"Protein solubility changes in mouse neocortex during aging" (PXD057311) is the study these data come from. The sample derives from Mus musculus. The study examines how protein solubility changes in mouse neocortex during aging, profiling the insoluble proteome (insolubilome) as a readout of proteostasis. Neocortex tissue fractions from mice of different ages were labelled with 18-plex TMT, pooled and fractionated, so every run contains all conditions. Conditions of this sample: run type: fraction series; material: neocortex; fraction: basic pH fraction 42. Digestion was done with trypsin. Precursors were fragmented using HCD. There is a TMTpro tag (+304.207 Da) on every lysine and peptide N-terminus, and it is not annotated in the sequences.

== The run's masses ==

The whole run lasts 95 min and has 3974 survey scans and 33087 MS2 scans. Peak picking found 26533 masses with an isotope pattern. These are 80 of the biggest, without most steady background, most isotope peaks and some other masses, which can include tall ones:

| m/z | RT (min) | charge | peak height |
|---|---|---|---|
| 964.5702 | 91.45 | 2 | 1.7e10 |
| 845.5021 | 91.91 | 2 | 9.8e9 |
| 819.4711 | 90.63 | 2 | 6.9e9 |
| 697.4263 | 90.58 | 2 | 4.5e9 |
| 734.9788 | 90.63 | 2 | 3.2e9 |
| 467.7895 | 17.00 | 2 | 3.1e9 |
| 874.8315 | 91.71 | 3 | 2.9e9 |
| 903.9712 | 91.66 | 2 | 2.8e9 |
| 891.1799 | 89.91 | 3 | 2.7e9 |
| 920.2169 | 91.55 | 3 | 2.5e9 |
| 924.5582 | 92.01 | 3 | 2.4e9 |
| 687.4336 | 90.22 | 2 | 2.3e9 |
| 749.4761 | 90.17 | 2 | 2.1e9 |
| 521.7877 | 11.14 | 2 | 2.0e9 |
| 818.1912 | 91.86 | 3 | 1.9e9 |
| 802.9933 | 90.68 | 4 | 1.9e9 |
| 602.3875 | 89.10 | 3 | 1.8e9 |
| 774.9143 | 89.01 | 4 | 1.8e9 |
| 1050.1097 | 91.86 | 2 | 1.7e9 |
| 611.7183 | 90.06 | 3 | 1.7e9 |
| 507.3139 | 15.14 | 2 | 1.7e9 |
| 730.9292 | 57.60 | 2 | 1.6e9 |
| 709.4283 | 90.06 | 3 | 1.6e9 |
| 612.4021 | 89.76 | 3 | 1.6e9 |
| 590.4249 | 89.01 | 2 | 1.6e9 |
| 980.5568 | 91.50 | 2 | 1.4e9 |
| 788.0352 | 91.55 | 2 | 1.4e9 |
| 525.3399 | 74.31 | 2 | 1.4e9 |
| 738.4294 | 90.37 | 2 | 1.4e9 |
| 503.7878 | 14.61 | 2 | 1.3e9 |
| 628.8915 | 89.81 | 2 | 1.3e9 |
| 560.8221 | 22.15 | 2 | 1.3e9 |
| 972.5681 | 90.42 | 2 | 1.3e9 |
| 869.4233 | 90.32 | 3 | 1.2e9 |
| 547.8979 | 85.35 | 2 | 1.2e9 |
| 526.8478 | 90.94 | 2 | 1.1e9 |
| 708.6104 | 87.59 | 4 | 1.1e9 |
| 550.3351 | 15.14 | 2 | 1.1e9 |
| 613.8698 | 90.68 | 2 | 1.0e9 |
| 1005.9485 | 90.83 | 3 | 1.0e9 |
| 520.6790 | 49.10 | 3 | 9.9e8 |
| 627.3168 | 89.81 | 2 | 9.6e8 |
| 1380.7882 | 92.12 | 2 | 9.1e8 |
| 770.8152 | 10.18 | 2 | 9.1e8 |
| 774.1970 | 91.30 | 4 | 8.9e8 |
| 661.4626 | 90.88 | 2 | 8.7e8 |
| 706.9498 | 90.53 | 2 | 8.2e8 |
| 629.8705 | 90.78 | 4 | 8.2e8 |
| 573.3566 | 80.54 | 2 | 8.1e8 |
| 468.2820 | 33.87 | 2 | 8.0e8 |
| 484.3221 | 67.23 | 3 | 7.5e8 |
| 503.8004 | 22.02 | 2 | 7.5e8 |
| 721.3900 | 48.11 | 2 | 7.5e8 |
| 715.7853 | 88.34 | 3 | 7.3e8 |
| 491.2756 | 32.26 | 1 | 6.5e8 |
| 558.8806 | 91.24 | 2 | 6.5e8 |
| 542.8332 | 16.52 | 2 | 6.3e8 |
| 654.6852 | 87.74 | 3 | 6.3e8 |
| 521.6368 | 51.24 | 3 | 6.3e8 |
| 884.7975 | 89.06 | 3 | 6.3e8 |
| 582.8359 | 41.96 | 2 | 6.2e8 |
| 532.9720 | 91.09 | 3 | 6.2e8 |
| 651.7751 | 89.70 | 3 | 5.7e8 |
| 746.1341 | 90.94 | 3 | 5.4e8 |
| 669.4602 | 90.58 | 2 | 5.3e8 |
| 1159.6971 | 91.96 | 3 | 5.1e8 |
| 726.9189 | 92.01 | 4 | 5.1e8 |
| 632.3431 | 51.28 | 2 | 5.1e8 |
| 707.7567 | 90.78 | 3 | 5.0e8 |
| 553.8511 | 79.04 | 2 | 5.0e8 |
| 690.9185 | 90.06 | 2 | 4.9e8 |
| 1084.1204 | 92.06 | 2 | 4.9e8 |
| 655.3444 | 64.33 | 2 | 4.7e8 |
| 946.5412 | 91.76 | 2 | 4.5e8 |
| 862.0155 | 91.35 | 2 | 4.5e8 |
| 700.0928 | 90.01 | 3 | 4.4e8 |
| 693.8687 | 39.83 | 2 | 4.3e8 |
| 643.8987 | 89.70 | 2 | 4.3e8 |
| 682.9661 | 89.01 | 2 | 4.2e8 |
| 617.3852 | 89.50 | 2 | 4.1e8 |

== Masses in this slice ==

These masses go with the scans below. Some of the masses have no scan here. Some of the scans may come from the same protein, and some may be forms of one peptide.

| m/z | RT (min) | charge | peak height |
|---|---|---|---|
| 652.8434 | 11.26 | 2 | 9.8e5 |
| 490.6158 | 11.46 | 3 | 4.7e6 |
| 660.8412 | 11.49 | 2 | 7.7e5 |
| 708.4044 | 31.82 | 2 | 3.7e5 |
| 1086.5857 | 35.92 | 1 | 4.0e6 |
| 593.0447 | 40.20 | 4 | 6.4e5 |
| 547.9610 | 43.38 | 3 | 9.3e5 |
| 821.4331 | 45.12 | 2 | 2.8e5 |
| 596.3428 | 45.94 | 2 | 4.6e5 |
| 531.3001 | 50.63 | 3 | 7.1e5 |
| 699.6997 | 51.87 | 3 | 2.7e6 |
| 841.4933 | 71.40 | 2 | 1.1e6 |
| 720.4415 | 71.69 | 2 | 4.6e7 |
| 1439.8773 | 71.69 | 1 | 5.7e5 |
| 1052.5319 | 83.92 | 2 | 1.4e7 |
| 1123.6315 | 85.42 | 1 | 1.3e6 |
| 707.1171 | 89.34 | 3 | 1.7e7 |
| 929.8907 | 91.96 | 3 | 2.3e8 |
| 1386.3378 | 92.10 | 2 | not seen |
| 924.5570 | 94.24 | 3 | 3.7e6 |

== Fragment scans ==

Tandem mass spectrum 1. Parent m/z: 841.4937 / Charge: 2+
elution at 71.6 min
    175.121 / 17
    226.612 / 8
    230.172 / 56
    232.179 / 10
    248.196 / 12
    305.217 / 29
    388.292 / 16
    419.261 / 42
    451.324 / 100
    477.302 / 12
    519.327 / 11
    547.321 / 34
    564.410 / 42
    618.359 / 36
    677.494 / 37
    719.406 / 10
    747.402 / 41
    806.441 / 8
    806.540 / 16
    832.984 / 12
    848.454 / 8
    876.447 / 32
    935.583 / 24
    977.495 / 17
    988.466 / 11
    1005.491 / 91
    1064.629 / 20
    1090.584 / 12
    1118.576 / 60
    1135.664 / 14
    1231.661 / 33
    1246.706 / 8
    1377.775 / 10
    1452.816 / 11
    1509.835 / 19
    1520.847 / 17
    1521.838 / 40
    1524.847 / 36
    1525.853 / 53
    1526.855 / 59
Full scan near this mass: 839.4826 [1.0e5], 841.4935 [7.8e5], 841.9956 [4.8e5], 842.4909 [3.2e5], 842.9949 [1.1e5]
Top hit: NQAEEELIK [very strong]
Source protein: Myc box-dependent-interacting protein 1 (Bin1, O08539)
Peak labels: tag ion = 305.217 | b1 = 419.261 | y1 = 451.324 | a2 = 519.327 | b2 = 547.321 | y2 = 564.410 | b3 = 618.359 | y3 = 677.494 | a4 = 719.406 | b4 = 747.402 | y4 = 806.540 | precursor-NH3^2 = 832.984 | a5 = 848.454 | b5 = 876.447 | y5 = 935.583 | a6 = 977.495 | b6-NH3 = 988.466 | b6 = 1005.491 | y6 = 1064.629 | a7 = 1090.584 | b7 = 1118.576 | y7 = 1135.664 | b8 = 1231.661 | y8-NH3 = 1246.706

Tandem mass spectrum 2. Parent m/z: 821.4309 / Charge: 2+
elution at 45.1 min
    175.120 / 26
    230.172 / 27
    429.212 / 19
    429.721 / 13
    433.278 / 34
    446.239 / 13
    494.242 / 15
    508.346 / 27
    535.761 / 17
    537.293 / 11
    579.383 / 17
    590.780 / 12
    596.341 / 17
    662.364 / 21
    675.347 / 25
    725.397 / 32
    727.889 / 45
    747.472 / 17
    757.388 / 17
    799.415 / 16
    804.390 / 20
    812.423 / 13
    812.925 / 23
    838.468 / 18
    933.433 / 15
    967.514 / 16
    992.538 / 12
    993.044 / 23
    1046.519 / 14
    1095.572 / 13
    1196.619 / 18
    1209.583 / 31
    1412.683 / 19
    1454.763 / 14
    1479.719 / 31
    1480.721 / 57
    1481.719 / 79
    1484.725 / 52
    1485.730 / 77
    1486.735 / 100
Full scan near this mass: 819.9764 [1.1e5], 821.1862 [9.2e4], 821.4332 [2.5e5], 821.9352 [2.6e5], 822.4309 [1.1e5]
Top hit: QYLEEQTPSSR [very strong]
Source protein: Serine/threonine-protein kinase PINK1, mitochondrial (Pink1, Q99MQ3)
Peak labels: y1 = 175.120 | y4-NH3 = 429.212 | b1 = 433.278 | y4 = 446.239 | b2 = 596.341 | y6 = 675.347 | y7 = 804.390 | precursor-H2O^2 = 812.423 | precursor-H2O^2 isotope = 812.925 | b4 = 838.468 | y8 = 933.433 | b5 = 967.514 | y9 = 1046.519 | b6 = 1095.572 | b7 = 1196.619 | y10 = 1209.583

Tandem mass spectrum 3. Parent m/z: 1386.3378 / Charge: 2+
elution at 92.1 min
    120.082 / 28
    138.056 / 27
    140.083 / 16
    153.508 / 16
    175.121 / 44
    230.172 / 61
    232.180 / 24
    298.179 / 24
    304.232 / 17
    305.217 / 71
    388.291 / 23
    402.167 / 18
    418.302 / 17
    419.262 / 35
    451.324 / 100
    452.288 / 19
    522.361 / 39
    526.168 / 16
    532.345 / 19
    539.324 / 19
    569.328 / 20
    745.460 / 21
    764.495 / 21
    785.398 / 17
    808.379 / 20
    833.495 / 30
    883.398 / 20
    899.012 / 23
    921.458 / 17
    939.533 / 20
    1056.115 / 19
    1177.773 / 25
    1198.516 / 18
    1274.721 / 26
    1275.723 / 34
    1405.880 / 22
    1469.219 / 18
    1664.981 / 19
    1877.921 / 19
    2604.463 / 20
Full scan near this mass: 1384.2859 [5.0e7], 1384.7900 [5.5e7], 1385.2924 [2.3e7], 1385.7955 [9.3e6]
Top hit: NLVNKEVMQMLVELAK [very strong]
Source protein: Glucose-6-phosphate isomerase (Gpi, P06745)
Peak labels: tag ion = 305.217 | b1 = 419.262 | y1 = 451.324 | y2 = 522.361 | b2 = 532.345 | b4 = 745.460 | y4 = 764.495 | b5 = 1177.773 | b7 = 1405.880 | b9 = 1664.981

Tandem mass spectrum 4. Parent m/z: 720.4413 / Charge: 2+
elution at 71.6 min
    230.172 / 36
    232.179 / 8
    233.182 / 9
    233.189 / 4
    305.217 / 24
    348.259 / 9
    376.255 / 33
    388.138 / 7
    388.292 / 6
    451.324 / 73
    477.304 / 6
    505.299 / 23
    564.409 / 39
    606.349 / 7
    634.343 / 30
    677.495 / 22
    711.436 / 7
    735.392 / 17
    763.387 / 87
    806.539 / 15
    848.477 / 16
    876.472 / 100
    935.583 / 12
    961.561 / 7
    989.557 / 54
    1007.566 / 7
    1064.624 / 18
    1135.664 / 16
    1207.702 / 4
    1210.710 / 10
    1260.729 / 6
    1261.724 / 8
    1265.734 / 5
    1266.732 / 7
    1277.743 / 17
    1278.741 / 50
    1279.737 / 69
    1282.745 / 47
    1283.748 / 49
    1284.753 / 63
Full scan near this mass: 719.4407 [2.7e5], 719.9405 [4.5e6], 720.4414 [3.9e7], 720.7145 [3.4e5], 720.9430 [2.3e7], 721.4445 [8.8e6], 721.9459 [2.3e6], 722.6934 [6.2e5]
Relative to scan 1, this peptide measures about 242.10 Da lighter. The peaks in common include that scan's y1, y2, y3, y4, y5 and y6. Moved by the same mass: scan 1's b3 to 376.255 (b1 here), b4 to 505.299 (b2 here), b5 to 634.343 (b3 here), b6 to 763.387 (b4 here), b7 to 876.472 (b5 here).
Top hit: AEEELIK [very strong]
Source protein: Myc box-dependent-interacting protein 1 (Bin1, O08539) (or a close relative)
Peak labels: tag ion = 305.217 | a1 = 348.259 | b1 = 376.255 | internal-EEE = 388.138 | y1 = 451.324 | a2 = 477.304 | b2 = 505.299 | y2 = 564.409 | a3 = 606.349 | b3 = 634.343 | y3 = 677.495 | precursor-H2O^2 = 711.436 | a4 = 735.392 | b4 = 763.387 | y4 = 806.539 | a5 = 848.477 | b5 = 876.472 | y5 = 935.583 | a6 = 961.561 | b6 = 989.557 | y6 = 1064.624

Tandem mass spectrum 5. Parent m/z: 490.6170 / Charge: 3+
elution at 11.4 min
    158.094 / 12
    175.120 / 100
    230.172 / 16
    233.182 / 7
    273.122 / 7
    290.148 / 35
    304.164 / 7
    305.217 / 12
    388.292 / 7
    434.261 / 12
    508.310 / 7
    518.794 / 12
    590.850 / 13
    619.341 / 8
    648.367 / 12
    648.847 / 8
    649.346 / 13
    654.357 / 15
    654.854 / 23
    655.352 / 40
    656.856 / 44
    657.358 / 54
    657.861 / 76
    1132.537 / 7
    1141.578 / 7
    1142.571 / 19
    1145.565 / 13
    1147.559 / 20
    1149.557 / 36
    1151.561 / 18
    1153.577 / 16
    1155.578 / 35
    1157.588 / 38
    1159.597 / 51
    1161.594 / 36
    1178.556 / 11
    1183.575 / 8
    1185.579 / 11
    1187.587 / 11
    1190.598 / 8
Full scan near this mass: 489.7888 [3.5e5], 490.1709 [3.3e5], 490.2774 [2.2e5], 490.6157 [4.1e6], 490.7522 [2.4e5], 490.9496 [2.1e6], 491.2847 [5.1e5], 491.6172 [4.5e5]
Top hit: EGQKEDR [very strong]
Source protein: Inositol 1,4,5-trisphosphate-gated calcium channel ITPR1 (Itpr1, P11881)
Peak labels: y1-NH3 = 158.094 | y1 = 175.120 | y2-NH3 = 273.122 | y2 = 290.148 | tag ion = 305.217 | b1 = 434.261 | y6^2 = 518.794 | b5^2 = 590.850 | b3 = 619.341 | b6^2 = 648.367

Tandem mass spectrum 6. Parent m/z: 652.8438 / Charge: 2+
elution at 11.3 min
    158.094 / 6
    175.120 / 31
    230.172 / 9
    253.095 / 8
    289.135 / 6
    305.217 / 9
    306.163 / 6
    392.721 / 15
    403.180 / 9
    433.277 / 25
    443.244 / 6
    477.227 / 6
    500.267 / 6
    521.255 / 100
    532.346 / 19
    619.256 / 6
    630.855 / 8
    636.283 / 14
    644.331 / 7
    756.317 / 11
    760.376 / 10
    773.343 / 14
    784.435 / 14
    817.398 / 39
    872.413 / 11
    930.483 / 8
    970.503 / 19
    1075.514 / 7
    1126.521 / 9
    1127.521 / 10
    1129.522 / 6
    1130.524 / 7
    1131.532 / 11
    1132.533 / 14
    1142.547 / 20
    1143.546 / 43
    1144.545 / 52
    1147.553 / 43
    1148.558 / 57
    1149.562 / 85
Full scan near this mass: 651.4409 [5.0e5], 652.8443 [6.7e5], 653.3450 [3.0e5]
Top hit: QVHDTNMR [very strong]
Source protein: Synaptic vesicle glycoprotein 2A (Sv2a, Q9JIS5) (or a close relative)
Peak labels: y1-NH3 = 158.094 | y1 = 175.120 | y2-NH3 = 289.135 | tag ion = 305.217 | y2 = 306.163 | b4^2 = 392.721 | y3-NH3 = 403.180 | b1 = 433.277 | b5^2 = 443.244 | b6^2 = 500.267 | y4 = 521.255 | b2 = 532.346 | y5-NH3 = 619.256 | y5 = 636.283 | precursor-NH3^2 = 644.331 | y6-NH3 = 756.317 | y6 = 773.343 | b4 = 784.435 | y7 = 872.413

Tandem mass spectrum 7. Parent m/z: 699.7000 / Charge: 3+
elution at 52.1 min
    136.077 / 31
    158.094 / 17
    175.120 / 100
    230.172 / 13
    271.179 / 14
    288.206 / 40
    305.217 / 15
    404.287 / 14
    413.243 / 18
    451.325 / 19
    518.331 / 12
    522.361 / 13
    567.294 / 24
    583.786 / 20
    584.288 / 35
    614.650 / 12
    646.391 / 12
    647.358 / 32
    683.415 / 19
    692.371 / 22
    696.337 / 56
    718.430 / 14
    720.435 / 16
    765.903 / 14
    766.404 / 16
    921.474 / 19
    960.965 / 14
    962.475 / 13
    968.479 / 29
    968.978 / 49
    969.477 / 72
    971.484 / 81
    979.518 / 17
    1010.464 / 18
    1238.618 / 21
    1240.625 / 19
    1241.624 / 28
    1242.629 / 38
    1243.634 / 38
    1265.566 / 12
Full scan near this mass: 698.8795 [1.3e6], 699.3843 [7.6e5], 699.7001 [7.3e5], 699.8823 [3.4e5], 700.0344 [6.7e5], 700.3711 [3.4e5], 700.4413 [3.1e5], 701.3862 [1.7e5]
Top hit: VNQAVDRAQDEYTQR [very strong]
Source protein: Synaptic vesicle glycoprotein 2C (Sv2c, Q69ZS6)
Peak labels: immonium Y = 136.077 | y1-NH3 = 158.094 | y1 = 175.120 | tag ion = 305.217 | b1 = 404.287 | b2 = 518.331 | y4 = 567.294 | y9^2 = 583.786 | b3 = 646.391 | b10-H2O^2 = 692.371 | y5 = 696.337 | b11^2 = 765.903 | b11^2 isotope = 766.404 | y8 = 1010.464

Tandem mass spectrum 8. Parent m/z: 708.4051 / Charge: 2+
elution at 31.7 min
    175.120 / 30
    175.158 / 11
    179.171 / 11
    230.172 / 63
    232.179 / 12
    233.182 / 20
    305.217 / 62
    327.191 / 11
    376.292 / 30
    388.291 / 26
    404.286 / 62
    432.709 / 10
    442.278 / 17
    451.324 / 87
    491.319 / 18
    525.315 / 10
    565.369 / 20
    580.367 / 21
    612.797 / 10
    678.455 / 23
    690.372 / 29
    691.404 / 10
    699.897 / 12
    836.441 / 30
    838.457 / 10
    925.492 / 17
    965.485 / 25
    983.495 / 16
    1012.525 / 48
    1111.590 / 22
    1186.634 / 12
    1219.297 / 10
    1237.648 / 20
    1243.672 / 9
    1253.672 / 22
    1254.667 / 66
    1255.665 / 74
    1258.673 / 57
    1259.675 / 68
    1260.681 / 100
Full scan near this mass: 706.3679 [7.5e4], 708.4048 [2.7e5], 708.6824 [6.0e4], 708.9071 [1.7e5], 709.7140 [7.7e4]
Top hit: VSSEEEK [very strong]
Source protein: Unconventional prefoldin RPB5 interactor (Uri1, Q3TLD5) (or a close relative)
Peak labels: tag ion = 305.217 | a1 = 376.292 | b1 = 404.286 | y1 = 451.324 | b2 = 491.319 | y2 = 580.367 | y3-H2O = 691.404 | precursor-NH3^2 = 699.897 | b5 = 836.441 | y4 = 838.457 | y5 = 925.492 | b6 = 965.485 | y6 = 1012.525

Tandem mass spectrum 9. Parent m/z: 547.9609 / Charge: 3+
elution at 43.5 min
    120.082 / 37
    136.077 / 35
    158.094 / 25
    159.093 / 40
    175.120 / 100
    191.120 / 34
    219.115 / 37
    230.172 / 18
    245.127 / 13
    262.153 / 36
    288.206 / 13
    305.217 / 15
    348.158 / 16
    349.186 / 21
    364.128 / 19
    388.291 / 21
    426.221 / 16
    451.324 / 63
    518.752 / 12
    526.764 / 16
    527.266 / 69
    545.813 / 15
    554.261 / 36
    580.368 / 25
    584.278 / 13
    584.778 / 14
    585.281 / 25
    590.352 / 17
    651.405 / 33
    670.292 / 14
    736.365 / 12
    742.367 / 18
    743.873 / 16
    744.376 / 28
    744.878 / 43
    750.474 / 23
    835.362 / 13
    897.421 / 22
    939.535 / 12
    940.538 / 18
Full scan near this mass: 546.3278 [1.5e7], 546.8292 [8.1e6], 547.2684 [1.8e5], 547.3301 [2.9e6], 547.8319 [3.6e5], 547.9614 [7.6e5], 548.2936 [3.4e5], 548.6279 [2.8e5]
Top hit: GLDRVQDEYSR [very strong]
Source protein: Synaptic vesicle glycoprotein 2A (Sv2a, Q9JIS5)
Peak labels: immonium Y = 136.077 | y1-NH3 = 158.094 | y1 = 175.120 | y2-NH3 = 245.127 | y2 = 262.153 | tag ion = 305.217 | y8^2 = 526.764 | y4 = 554.261 | y9^2 = 584.278 | y9^2 isotope = 584.778 | b3 = 590.352

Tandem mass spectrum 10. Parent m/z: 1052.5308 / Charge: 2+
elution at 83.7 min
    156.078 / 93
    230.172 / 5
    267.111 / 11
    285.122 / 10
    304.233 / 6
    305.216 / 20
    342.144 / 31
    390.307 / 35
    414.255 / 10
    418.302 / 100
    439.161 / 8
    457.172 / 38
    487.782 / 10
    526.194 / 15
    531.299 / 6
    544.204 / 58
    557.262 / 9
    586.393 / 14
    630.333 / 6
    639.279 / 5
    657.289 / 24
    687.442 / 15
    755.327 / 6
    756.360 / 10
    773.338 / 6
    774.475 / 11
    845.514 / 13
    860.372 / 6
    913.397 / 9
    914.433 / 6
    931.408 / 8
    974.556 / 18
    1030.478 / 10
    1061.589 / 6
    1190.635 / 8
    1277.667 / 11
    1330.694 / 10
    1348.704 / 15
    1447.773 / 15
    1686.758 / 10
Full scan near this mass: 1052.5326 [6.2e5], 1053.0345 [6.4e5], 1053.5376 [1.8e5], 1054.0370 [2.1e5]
Top hit: LPATSAESESAVISDGEH [very strong]
Source protein: Hydroxymethylglutaryl-coenzyme A synthase C-terminal domain-containing protein (Hmgcs1, Q3UJQ2)
Peak labels: y1 = 156.078 | y2-H2O = 267.111 | y2 = 285.122 | tag ion = 305.216 | y3 = 342.144 | a1 = 390.307 | b1 = 418.302 | y4-H2O = 439.161 | y4 = 457.172 | y5-H2O = 526.194 | y5 = 544.204 | internal-PATSAE = 557.262 | b3 = 586.393 | y6-H2O = 639.279 | y6 = 657.289 | b4 = 687.442 | y7 = 756.360 | b5 = 774.475 | b6 = 845.514 | y9 = 914.433 | b7 = 974.556 | b8 = 1061.589 | b9 = 1190.635 | b10 = 1277.667 | b11-H2O = 1330.694 | b11 = 1348.704 | b12 = 1447.773 | y17 = 1686.758

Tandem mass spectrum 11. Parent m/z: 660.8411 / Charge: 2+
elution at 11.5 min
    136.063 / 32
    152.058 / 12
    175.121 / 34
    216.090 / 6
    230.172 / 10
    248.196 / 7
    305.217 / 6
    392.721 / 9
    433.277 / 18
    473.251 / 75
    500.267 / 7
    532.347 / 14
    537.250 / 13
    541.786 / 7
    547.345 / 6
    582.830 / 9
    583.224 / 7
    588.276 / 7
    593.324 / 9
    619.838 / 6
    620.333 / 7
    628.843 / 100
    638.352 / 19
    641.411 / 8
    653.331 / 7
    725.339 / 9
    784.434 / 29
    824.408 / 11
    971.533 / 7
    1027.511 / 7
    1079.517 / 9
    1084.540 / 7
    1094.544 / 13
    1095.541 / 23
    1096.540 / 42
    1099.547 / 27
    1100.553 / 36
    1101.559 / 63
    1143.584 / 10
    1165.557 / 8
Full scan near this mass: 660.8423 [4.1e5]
Against scan 6, this peptide measures about 15.99 Da heavier. Shared peaks include scan 6's b1, b2, b4, b4^2, b6^2 and y1. Moved by the same mass: that scan's y4 to 537.250.
Top hit: QVHDTNM(ox)R [very strong]
Source protein: Synaptic vesicle glycoprotein 2A (Sv2a, Q9JIS5) (or a close relative)
Peak labels: y1 = 175.121 | tag ion = 305.217 | b4^2 = 392.721 | b1 = 433.277 | y4-CH4SO = 473.251 | b6^2 = 500.267 | b2 = 532.347 | y4 = 537.250 | y5-CH4SO = 588.276 | precursor-CH4SO^2 = 628.843 | a3 = 641.411 | y6-CH4SO = 725.339 | b4 = 784.434 | y7-CH4SO = 824.408

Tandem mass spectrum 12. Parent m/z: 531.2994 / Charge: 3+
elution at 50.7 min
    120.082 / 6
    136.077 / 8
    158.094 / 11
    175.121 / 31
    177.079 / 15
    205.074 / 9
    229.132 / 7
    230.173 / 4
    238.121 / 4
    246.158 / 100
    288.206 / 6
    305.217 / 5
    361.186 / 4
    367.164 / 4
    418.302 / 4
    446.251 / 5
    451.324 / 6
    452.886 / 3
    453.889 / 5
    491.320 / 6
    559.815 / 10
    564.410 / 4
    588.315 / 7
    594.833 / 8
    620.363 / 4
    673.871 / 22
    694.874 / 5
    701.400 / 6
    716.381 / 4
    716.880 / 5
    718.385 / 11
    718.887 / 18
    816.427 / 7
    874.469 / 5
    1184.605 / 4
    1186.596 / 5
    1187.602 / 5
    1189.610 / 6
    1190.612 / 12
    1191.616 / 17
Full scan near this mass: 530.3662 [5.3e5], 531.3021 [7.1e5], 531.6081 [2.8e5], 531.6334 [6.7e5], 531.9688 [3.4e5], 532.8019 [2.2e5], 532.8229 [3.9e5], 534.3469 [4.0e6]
Top hit: SVERDLNIDAR [very strong]
Source protein: WD repeat-containing protein 81 (Wdr81, Q5ND34)
Peak labels: y1-NH3 = 158.094 | y1 = 175.121 | y2-NH3 = 229.132 | y2 = 246.158 | tag ion = 305.217 | y3 = 361.186 | b5^2 = 446.251 | b2 = 491.320 | b7^2 = 559.815 | y5 = 588.315 | b3 = 620.363 | b9^2 = 673.871 | y6 = 701.400 | y7 = 816.427 | b5-NH3 = 874.469

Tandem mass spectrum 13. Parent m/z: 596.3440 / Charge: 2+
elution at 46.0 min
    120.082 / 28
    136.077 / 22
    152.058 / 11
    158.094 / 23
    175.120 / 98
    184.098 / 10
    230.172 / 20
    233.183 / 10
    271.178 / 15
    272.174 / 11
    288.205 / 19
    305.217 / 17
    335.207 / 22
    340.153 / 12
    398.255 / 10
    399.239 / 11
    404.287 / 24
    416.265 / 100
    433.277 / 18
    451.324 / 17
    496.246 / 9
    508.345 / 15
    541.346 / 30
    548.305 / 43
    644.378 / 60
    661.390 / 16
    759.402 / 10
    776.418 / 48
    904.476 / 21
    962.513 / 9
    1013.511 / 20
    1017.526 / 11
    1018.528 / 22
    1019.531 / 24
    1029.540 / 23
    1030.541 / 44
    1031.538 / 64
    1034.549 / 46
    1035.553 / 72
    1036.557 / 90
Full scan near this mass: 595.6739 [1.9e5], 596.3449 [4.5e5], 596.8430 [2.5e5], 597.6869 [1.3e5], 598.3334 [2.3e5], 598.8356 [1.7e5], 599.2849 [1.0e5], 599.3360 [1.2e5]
Top hit: QDLDQLR [very strong]
Source protein: Inositol 1,4,5-trisphosphate-gated calcium channel ITPR1 (Itpr1, P11881)
Peak labels: y1-NH3 = 158.094 | y1 = 175.120 | y2-NH3 = 271.178 | y2 = 288.205 | tag ion = 305.217 | y3-H2O = 398.255 | y3-NH3 = 399.239 | y3 = 416.265 | b1 = 433.277 | b2 = 548.305 | y5 = 644.378 | b3 = 661.390 | y6 = 759.402 | b4 = 776.418 | b5 = 904.476

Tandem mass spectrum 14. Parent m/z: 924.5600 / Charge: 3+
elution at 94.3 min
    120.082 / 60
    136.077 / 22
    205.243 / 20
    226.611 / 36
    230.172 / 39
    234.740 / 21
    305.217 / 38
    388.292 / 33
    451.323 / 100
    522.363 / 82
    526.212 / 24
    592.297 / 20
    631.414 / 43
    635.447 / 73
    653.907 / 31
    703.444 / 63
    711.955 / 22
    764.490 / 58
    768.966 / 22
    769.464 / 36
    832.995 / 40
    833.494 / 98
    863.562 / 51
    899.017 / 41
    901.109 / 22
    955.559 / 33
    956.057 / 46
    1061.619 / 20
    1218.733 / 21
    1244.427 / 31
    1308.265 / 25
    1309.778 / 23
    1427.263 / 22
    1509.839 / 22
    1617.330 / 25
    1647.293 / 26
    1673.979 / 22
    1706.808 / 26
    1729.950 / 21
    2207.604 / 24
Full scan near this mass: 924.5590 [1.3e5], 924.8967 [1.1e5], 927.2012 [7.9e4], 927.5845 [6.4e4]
The same neutral mass as scan 3, in a different charge state, but 2 min later. Recurring here: that scan's y1, y2 and y4.
Top hit: NLVNKEVMQMLVELAK [very strong]
Source protein: Glucose-6-phosphate isomerase (Gpi, P06745)
Peak labels: tag ion = 305.217 | y1 = 451.323 | y2 = 522.363 | b3 = 631.414 | y3 = 635.447 | b6^2 = 653.907 | b7^2 = 703.444 | y4 = 764.490 | b8^2 = 768.966 | b8^2 isotope = 769.464 | b9^2 = 832.995 | y5 = 863.562 | y8-NH3 = 1218.733

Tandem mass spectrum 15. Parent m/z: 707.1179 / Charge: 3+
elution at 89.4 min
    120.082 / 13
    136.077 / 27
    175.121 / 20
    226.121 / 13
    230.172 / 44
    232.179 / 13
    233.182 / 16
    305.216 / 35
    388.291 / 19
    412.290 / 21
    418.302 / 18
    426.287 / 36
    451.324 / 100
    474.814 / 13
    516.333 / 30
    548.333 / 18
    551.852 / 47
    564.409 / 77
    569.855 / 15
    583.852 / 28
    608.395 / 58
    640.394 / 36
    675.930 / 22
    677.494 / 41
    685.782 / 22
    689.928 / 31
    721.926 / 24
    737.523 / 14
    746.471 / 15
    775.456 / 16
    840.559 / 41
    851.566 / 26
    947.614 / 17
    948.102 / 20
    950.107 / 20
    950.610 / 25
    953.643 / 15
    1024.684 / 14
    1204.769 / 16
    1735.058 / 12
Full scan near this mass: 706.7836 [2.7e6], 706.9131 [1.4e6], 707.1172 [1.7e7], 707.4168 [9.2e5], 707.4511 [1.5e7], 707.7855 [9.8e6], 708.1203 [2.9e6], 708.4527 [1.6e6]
Top hit: KNPM(ox)ALYILK [very strong]
Source protein: Hepatic and glial cell adhesion molecule (Hepacam, Q640R3)
Peak labels: immonium Y = 136.077 | tag ion = 305.216 | b2^2 = 426.287 | y1 = 451.324 | b3^2 = 474.814 | b4^2 = 548.333 | y2 = 564.409 | b5^2 = 583.852 | b6^2 = 640.394 | y3 = 677.494 | precursor-CH4SO^3 = 685.782 | b7^2 = 721.926 | b1 = 737.523 | y4 = 840.559 | b2 = 851.566 | y5 = 953.643 | y6 = 1024.684 | y8-CH4SO = 1204.769

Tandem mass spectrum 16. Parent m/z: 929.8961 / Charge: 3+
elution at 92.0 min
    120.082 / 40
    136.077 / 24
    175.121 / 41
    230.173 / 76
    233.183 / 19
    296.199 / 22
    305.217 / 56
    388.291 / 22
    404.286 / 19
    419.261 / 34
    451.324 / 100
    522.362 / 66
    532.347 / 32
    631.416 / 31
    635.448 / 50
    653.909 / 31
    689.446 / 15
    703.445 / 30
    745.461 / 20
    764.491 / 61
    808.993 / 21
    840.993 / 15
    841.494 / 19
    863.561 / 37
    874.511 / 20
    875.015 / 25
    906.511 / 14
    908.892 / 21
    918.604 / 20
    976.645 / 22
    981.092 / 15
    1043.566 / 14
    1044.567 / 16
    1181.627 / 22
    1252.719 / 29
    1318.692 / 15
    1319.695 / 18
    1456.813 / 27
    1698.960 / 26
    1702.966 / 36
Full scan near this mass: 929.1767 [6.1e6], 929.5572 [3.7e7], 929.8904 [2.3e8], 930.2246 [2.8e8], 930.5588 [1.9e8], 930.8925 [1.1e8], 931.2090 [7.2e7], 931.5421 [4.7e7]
Against scan 3, the neutral mass is about 16.01 Da heavier. Shared peaks include that scan's b1, b2, b4, y1, y2 and y4.
Top hit: NLVNKEVM(ox)QMLVELAK [strong]
Source protein: Glucose-6-phosphate isomerase (Gpi, P06745)
Peak labels: tag ion = 305.217 | b1 = 419.261 | y1 = 451.324 | y2 = 522.362 | b2 = 532.347 | b3 = 631.416 | y3 = 635.448 | b6^2 = 653.909 | b7^2 = 703.445 | b4 = 745.461 | y4 = 764.491 | b9^2 = 840.993 | b9^2 isotope = 841.494 | y5 = 863.561 | b10^2 = 906.511 | y6 = 976.645

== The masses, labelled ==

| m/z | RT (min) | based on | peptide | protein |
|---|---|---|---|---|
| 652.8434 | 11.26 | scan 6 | QVHDTNMR | Sv2a (or a close relative) |
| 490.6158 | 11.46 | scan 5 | EGQKEDR | Itpr1 |
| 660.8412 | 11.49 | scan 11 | QVHDTNM(ox)R | Sv2a (or a close relative) |
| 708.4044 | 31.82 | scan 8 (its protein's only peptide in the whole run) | VSSEEEK | Uri1 (or a close relative) (rests on one peptide) |
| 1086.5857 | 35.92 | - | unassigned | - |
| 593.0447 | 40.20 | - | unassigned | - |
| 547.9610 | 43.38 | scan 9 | GLDRVQDEYSR | Sv2a |
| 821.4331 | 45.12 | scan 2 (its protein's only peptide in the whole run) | QYLEEQTPSSR | Pink1 (rests on one peptide) |
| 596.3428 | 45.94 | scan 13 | QDLDQLR | Itpr1 |
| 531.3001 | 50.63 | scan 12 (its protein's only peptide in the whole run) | SVERDLNIDAR | Wdr81 (rests on one peptide) |
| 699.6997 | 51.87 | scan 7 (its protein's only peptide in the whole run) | VNQAVDRAQDEYTQR | Sv2c (rests on one peptide) |
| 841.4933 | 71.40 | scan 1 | NQAEEELIK | Bin1 |
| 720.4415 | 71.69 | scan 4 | AEEELIK | Bin1 (or a close relative) |
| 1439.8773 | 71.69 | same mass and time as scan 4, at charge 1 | AEEELIK | Bin1 (or a close relative) |
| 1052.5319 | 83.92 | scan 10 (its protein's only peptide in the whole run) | LPATSAESESAVISDGEH | Hmgcs1 (rests on one peptide) |
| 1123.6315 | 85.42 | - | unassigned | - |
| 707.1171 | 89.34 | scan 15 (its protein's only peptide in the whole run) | KNPM(ox)ALYILK | Hepacam (rests on one peptide) |
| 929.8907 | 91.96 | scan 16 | NLVNKEVM(ox)QMLVELAK | Gpi |
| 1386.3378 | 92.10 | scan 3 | NLVNKEVMQMLVELAK | Gpi |
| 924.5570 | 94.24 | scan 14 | NLVNKEVMQMLVELAK | Gpi |

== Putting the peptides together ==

- Scans 1 and 4: 2 peptides of Myc box-dependent-interacting protein 1 (Bin1, O08539). These scans cover residues 203-211 of its 588 residues. 1 of the peptides could also come from a close relative.
- Scans 5 and 13: 2 peptides of Inositol 1,4,5-trisphosphate-gated calcium channel ITPR1 (Itpr1, P11881). These scans cover residues 721-727 and 1117-1123 of its 2749 residues.
- Scans 6, 9 and 11: 2 peptides of Synaptic vesicle glycoprotein 2A (Sv2a, Q9JIS5). These scans cover residues 33-43 and 376-383 of its 742 residues. 1 of the peptides could also come from a close relative.